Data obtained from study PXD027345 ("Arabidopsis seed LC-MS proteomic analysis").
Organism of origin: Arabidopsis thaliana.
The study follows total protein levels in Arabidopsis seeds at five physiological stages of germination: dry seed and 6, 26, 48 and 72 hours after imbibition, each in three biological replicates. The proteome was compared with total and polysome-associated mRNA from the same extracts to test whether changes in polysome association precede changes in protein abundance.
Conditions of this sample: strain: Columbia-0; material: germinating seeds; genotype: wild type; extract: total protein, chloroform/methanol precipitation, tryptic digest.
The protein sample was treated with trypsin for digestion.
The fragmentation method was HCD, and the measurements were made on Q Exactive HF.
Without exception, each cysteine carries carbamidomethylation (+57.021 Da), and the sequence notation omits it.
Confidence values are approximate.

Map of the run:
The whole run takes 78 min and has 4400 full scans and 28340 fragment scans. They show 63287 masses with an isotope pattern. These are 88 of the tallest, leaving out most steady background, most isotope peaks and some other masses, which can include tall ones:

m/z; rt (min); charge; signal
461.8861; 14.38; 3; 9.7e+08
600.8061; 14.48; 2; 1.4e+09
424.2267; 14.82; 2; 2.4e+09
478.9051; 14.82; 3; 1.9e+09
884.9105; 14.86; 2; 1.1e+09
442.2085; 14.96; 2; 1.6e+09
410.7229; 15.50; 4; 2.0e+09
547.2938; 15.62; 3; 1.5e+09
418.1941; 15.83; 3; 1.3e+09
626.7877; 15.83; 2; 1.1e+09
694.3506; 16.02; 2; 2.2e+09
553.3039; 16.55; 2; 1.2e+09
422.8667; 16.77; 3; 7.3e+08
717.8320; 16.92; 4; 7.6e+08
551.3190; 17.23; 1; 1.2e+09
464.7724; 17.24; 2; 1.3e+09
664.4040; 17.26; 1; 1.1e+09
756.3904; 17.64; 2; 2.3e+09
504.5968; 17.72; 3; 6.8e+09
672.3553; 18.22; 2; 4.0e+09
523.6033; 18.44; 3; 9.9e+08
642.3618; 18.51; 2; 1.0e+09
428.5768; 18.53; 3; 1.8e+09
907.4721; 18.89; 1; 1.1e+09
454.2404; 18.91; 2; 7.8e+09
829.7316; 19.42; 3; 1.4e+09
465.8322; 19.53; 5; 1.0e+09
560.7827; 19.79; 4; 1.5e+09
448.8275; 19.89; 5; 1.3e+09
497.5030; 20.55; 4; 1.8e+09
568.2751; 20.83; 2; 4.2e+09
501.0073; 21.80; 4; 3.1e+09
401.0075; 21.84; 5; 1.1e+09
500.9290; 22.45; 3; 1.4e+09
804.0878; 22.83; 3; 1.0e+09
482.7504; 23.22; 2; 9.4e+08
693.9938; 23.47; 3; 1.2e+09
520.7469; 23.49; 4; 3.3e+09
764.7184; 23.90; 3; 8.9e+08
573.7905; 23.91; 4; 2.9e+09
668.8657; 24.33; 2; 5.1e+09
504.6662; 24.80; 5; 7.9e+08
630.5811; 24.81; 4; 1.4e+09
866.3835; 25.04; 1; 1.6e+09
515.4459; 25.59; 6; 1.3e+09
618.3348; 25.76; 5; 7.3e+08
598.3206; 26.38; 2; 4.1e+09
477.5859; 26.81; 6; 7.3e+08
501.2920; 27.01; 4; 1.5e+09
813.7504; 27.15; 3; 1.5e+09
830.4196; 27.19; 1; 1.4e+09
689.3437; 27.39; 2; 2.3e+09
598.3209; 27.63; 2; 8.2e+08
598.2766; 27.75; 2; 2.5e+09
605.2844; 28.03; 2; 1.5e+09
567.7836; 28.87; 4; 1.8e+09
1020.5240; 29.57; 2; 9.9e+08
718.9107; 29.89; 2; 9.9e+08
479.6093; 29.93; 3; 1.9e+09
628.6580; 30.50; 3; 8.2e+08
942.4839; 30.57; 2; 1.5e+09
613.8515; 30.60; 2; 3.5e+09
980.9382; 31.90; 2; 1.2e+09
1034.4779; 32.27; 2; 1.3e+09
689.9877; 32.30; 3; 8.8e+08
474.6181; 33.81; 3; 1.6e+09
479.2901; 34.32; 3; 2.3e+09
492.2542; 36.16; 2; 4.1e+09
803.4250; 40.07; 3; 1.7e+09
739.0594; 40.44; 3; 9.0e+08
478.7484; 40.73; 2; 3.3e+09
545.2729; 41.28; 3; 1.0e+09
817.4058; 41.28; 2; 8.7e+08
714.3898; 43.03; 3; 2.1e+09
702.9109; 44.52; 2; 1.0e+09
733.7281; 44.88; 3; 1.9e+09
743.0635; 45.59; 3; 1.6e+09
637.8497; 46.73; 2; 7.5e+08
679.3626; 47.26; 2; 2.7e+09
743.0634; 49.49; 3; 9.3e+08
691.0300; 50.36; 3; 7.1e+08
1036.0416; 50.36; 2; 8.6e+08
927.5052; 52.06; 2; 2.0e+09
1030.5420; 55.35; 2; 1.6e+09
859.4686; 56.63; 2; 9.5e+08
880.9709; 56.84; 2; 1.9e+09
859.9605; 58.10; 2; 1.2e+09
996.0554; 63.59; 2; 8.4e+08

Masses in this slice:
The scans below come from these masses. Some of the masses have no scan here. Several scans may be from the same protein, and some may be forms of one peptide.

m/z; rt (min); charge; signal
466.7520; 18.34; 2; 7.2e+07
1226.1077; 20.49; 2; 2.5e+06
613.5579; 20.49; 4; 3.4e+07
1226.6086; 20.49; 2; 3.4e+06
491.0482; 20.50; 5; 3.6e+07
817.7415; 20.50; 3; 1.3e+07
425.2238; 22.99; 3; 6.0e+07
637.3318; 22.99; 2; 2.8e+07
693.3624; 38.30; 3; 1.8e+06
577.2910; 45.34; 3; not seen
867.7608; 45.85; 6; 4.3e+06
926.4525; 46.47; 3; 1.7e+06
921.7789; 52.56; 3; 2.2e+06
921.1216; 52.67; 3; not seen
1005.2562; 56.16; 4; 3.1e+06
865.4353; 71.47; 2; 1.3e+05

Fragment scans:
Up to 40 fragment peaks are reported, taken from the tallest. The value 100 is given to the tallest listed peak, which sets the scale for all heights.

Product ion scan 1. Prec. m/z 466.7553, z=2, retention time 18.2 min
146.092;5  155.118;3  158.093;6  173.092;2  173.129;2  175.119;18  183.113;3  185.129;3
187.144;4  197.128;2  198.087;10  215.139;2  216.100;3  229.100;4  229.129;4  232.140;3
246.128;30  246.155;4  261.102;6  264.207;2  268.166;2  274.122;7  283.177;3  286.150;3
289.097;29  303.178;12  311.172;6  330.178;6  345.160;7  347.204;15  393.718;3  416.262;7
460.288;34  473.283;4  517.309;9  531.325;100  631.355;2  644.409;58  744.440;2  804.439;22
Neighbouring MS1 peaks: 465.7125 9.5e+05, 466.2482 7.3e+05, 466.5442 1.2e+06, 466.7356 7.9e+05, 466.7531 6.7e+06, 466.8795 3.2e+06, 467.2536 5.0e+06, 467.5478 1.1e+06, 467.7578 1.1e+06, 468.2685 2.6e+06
Labelled peaks: 175.119 is y1; 246.155 is y2; 347.204 is y3; 460.288 is y4; 531.325 is y5; 644.409 is y6; 804.439 is y7; 289.097 is b3; 158.093 is y1-NH3; 229.129 is y2-NH3; 330.178 is y3-NH3; 393.718 is y7-H2O 2+; 261.102 is a3; 173.092 is int TA; 185.129 is int LA; 187.144 is int LT-CO; 197.128 is int LT-H2O; 215.139 is int LT; 246.128 is int CL-CO; 274.122 is int CL; 345.160 is int ACL
Sequence: GACLALTAR [99%]

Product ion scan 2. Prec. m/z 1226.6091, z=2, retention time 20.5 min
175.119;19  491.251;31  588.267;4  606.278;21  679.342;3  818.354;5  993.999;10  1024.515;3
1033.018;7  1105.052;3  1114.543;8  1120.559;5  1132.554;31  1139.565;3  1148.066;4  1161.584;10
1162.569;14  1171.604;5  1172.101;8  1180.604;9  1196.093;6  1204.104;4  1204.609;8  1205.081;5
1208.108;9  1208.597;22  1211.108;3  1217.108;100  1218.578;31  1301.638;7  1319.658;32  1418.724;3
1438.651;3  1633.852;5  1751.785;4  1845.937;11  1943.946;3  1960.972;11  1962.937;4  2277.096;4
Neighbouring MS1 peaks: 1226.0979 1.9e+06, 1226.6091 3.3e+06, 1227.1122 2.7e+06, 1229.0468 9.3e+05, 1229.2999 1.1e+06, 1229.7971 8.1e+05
Labelled peaks: 175.119 is y1; 491.251 is y3; 606.278 is y4; 818.354 is y6; 1132.554 is y9; 1033.018 is y18 2+; 1105.052 is y20 2+; 1161.584 is y21 2+; 1319.658 is b13; 1418.724 is b14; 1633.852 is b16; 1845.937 is b18; 1960.972 is b19; 2277.096 is b21; 588.267 is y4-H2O; 1114.543 is y9-H2O; 1438.651 is y12-NH3; 679.342 is b7-H2O; 1301.638 is b13-H2O; 1943.946 is b19-NH3; 1217.108 is precursor-H2O 2+
Sequence: ELGSPNVVTVHADVSKPDDCRR via the M+1 peak [90%]

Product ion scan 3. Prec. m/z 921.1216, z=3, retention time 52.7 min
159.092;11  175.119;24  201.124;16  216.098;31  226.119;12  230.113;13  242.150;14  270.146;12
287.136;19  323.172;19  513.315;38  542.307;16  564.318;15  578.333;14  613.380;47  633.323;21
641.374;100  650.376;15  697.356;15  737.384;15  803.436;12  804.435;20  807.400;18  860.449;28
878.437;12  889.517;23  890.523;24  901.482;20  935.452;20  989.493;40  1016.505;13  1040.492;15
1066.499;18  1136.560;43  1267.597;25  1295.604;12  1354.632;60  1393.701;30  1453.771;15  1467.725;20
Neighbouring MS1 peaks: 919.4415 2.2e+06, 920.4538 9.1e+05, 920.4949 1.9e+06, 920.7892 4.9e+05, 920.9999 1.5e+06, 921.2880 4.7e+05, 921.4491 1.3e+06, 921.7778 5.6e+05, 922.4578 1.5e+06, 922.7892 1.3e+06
Labelled peaks: 175.119 is y1; 633.323 is y5; 860.449 is y7; 989.493 is y8; 1136.560 is y9; 1267.597 is y10; 1354.632 is y11; 1467.725 is y12; 578.333 is b5; 201.124 is a2
Sequence: LDHLVNNAGMTQISMFENIEDITR [90%]

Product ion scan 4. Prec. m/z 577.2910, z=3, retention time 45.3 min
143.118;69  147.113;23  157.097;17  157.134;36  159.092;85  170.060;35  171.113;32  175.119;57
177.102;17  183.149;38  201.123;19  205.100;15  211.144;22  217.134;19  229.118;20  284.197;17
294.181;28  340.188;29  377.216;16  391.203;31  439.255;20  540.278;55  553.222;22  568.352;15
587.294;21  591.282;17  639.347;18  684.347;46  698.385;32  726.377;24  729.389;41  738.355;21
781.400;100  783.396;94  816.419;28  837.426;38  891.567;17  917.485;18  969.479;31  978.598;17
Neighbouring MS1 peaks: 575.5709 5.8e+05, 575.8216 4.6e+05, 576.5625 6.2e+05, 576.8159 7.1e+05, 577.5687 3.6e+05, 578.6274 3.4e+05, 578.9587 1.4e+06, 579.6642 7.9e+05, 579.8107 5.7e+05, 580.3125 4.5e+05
Labelled peaks: 175.119 is y1; 377.216 is y3; 540.278 is y4; 639.347 is y5; 726.377 is y6; 783.396 is y7; 969.479 is y8; 171.113 is b2; 284.197 is b3; 143.118 is a2; 159.092 is imm. W
Sequence: AVLDTNFWGSVYTTR [99%]

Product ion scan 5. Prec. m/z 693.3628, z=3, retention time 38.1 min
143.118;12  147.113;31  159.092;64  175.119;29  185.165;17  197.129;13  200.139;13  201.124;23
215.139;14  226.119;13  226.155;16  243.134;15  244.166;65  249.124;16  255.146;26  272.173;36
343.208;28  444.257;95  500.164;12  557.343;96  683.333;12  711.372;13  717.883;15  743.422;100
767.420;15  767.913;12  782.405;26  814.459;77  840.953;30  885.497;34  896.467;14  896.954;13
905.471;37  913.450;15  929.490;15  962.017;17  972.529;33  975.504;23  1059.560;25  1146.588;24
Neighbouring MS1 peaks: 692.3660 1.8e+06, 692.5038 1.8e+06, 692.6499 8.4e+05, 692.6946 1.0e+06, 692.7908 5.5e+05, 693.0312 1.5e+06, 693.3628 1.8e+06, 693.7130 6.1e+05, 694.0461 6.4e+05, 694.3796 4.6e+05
Labelled peaks: 175.119 is y1; 272.173 is y2; 343.208 is y3; 444.257 is y4; 557.343 is y5; 743.422 is y6; 814.459 is y7; 885.497 is y8; 972.529 is y9; 1059.560 is y10; 1146.588 is y11; 255.146 is y2-NH3; 711.372 is b7-NH3; 782.405 is b8-NH3; 913.450 is b9-NH3; 197.129 is int LT-H2O; 215.139 is int LT; 159.092 is imm. W
Sequence: QSN(+0.98)GKIVAMSSSAAWLTAPR via the M+2 peak [90%]

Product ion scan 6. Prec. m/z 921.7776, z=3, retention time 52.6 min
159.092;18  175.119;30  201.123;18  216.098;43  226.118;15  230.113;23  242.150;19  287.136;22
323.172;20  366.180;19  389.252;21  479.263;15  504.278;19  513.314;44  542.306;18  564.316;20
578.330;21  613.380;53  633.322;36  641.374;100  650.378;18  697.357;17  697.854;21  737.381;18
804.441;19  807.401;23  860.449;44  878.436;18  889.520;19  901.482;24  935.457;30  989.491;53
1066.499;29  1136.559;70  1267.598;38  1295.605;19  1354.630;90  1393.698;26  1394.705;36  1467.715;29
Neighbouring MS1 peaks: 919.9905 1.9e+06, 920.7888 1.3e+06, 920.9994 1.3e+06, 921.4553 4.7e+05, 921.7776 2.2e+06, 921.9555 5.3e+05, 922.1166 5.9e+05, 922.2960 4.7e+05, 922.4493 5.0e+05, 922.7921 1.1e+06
Labelled peaks: 175.119 is y1; 389.252 is y3; 504.278 is y4; 633.322 is y5; 860.449 is y7; 989.491 is y8; 1136.559 is y9; 1267.598 is y10; 1354.630 is y11; 1467.715 is y12; 366.180 is b3; 479.263 is b4; 578.330 is b5; 807.401 is b7; 878.436 is b8; 935.457 is b9; 1066.499 is b10; 1295.605 is b12; 201.123 is a2; 230.113 is int TQ; 242.150 is int QI
Sequence: LDHLVN(+0.98)NAGMTQISMFENIEDITR via the M+1 peak [90%]

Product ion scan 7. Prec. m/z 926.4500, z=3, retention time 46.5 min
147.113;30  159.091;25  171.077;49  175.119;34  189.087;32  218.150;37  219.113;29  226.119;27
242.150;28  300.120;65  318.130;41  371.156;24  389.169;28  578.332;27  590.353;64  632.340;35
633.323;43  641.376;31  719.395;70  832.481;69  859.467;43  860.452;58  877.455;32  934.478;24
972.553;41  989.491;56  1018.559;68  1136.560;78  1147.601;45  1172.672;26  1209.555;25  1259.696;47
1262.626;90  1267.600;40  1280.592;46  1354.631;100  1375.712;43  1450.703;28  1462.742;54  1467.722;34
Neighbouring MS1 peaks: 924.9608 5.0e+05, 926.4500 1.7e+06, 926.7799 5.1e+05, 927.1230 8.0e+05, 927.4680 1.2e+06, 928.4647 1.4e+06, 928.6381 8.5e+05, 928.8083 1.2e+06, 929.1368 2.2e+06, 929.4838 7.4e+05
Relative to scan 3, the neutral mass is about 15.99 Da heavier. Shared peaks include that scan's y1, y5, y7, y8, y9, y10, y11 and y12.
Labelled peaks: 175.119 is y1; 633.323 is y5; 860.452 is y7; 989.491 is y8; 1136.560 is y9; 1267.600 is y10; 1354.631 is y11; 1467.722 is y12; 578.332 is b5; 877.455 is b8; 934.478 is b9; 1450.703 is y12-NH3
Sequence: LDHLVNNAGM(+15.99)TQISMFENIEDITR [90%]

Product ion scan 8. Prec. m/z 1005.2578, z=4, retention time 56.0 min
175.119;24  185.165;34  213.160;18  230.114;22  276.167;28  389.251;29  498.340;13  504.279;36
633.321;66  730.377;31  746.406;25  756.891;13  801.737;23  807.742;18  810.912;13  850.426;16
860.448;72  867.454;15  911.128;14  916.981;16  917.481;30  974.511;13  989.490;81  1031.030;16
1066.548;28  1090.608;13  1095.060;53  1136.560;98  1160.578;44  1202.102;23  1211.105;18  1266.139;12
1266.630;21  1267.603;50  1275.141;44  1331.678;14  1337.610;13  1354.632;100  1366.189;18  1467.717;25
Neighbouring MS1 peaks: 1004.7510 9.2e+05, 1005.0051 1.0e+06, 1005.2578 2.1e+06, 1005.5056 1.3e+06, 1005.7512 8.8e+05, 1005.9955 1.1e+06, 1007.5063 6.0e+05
Labelled peaks: 175.119 is y1; 276.167 is y2; 389.251 is y3; 504.279 is y4; 633.321 is y5; 746.406 is y6; 860.448 is y7; 989.490 is y8; 1136.560 is y9; 1267.603 is y10; 1354.632 is y11; 1467.717 is y12; 213.160 is b2; 810.912 is b14 2+; 867.454 is b15 2+; 916.981 is b16 2+; 1031.030 is b18 2+; 1066.548 is b19 2+; 1095.060 is b20 2+; 730.377 is b20 3+; 1160.578 is b21 2+; 1211.105 is b22 2+; 807.742 is b22 3+; 1275.141 is b23 2+; 850.426 is b23 3+; 1331.678 is b24 2+; 1337.610 is y11-NH3; 1202.102 is b22-H2O 2+; 1266.139 is b23-H2O 2+; 1266.630 is b23-NH3 2+; 1366.189 is b25-H2O 2+; 185.165 is a2; 230.114 is int TQ; 917.481 is b16 2+ 13C
Sequence: IVDDTITHFGRLDHLVNNAGMTQISMFENIEDITR via the M+2 peak [99%]

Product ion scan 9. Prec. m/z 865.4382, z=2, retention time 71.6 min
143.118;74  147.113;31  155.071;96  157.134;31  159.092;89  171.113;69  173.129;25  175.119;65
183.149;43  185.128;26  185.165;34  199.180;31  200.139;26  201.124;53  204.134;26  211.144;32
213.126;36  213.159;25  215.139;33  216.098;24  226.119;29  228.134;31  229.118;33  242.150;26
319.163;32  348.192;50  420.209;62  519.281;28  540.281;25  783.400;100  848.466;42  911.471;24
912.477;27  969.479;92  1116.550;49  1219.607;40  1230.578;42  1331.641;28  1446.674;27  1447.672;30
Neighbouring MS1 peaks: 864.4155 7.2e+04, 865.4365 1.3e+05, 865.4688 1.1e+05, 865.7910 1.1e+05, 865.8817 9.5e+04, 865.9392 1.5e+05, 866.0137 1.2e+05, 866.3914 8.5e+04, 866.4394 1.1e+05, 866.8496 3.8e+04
Same neutral mass as scan 4, in a different charge state, but 26 min later. Recurring here: that scan's b2, y1, y4, y7 and y8.
Labelled peaks: 175.119 is y1; 540.281 is y4; 783.400 is y7; 969.479 is y8; 1116.550 is y9; 1331.641 is y11; 1446.674 is y12; 171.113 is b2; 143.118 is a2; 159.092 is imm. W; 1447.672 is y12 13C
Sequence: AVLDTNFWGSVYTTR [99%]

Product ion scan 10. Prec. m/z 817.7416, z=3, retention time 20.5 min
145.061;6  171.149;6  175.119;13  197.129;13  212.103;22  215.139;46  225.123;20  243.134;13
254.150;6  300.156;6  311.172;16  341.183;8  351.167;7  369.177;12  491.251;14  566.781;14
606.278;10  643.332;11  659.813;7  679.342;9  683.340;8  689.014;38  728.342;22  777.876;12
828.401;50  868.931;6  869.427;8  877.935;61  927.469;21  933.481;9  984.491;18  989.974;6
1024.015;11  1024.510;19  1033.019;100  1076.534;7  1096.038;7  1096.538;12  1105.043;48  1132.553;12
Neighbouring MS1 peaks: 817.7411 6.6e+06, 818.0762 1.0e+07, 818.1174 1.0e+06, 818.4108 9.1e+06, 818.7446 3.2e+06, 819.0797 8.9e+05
Labelled peaks: 175.119 is y1; 491.251 is y3; 606.278 is y4; 1132.553 is y9; 566.781 is y9 2+; 659.813 is y11 2+; 728.342 is y12 2+; 777.876 is y13 2+; 828.401 is y14 2+; 877.935 is y15 2+; 927.469 is y16 2+; 984.491 is y17 2+; 1033.019 is y18 2+; 1076.534 is y19 2+; 1105.043 is y20 2+; 243.134 is b2; 300.156 is b3; 868.931 is y15-H2O 2+; 869.427 is y15-NH3 2+; 1024.015 is y18-H2O 2+; 1024.510 is y18-NH3 2+; 1096.038 is y20-H2O 2+; 1096.538 is y20-NH3 2+; 225.123 is b2-H2O; 369.177 is b4-H2O; 679.342 is b7-H2O; 215.139 is a2; 145.061 is int GS; 212.103 is int PN; 311.172 is int PNV; 341.183 is int KPD
Sequence: ELGSPNVVTVHADVSKPDDCRR [99%]

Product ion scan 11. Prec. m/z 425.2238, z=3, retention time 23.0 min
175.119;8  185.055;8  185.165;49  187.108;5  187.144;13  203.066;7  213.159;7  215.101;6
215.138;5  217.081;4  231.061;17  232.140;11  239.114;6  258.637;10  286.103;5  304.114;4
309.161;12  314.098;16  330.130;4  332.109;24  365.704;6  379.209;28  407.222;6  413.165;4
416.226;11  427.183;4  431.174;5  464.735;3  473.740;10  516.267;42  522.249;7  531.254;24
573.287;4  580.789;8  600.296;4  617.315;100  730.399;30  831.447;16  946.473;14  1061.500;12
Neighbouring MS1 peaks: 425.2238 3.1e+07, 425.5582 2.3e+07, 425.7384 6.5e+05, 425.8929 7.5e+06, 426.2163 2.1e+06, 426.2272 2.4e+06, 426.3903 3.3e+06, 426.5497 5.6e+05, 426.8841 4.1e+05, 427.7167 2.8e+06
Labelled peaks: 175.119 is y1; 232.140 is y2; 379.209 is y3; 516.267 is y4; 258.637 is y4 2+; 617.315 is y5; 309.161 is y5 2+; 730.399 is y6; 365.704 is y6 2+; 831.447 is y7; 416.226 is y7 2+; 946.473 is y8; 473.740 is y8 2+; 1061.500 is y9; 531.254 is y9 2+; 580.789 is y10 2+; 213.159 is b2; 407.222 is y7-H2O 2+; 464.735 is y8-H2O 2+; 522.249 is y9-H2O 2+; 185.165 is a2; 187.108 is int VD-CO; 187.144 is int TI-CO; 203.066 is int DD-CO; 215.101 is int VD; 215.138 is int TI; 217.081 is int DT; 231.061 is int DD; 239.114 is int TH; 314.098 is int DDT-H2O; 330.130 is int VDD; 332.109 is int DDT; 431.174 is int VDDT
Sequence: IVDDTITHFGR [99%]

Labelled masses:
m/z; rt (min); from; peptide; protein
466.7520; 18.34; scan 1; GACLALTAR; HSD1
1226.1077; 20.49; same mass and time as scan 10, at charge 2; ELGSPNVVTVHADVSKPDDCRR; HSD1
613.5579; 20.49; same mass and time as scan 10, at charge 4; ELGSPNVVTVHADVSKPDDCRR; HSD1
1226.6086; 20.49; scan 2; ELGSPNVVTVHADVSKPDDCRR via the M+1 peak; HSD1
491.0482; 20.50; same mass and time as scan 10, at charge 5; ELGSPNVVTVHADVSKPDDCRR; HSD1
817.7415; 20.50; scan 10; ELGSPNVVTVHADVSKPDDCRR; HSD1
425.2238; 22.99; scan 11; IVDDTITHFGR; HSD1
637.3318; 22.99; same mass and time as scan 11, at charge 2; IVDDTITHFGR; HSD1
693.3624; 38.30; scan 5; QSN(+0.98)GKIVAMSSSAAWLTAPR via the M+2 peak; HSD1
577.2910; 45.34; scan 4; AVLDTNFWGSVYTTR; HSD1
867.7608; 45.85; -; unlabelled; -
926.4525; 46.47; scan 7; LDHLVNNAGM(+15.99)TQISMFENIEDITR; HSD1
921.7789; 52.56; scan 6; LDHLVN(+0.98)NAGMTQISMFENIEDITR via the M+1 peak; HSD1
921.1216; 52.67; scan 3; LDHLVNNAGMTQISMFENIEDITR; HSD1
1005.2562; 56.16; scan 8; IVDDTITHFGRLDHLVNNAGMTQISMFENIEDITR via the M+2 peak; HSD1
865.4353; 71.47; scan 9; AVLDTNFWGSVYTTR; HSD1

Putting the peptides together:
- Scans 1, 2, 3, 4, 5, 6, 7, 8, 9, 10 and 11: 7 peptides of 11-beta-hydroxysteroid dehydrogenase 1A (HSD1, P0DKC5). These scans cover residues 71-79, 93-149, 152-166 and 174-193 of its 349 residues.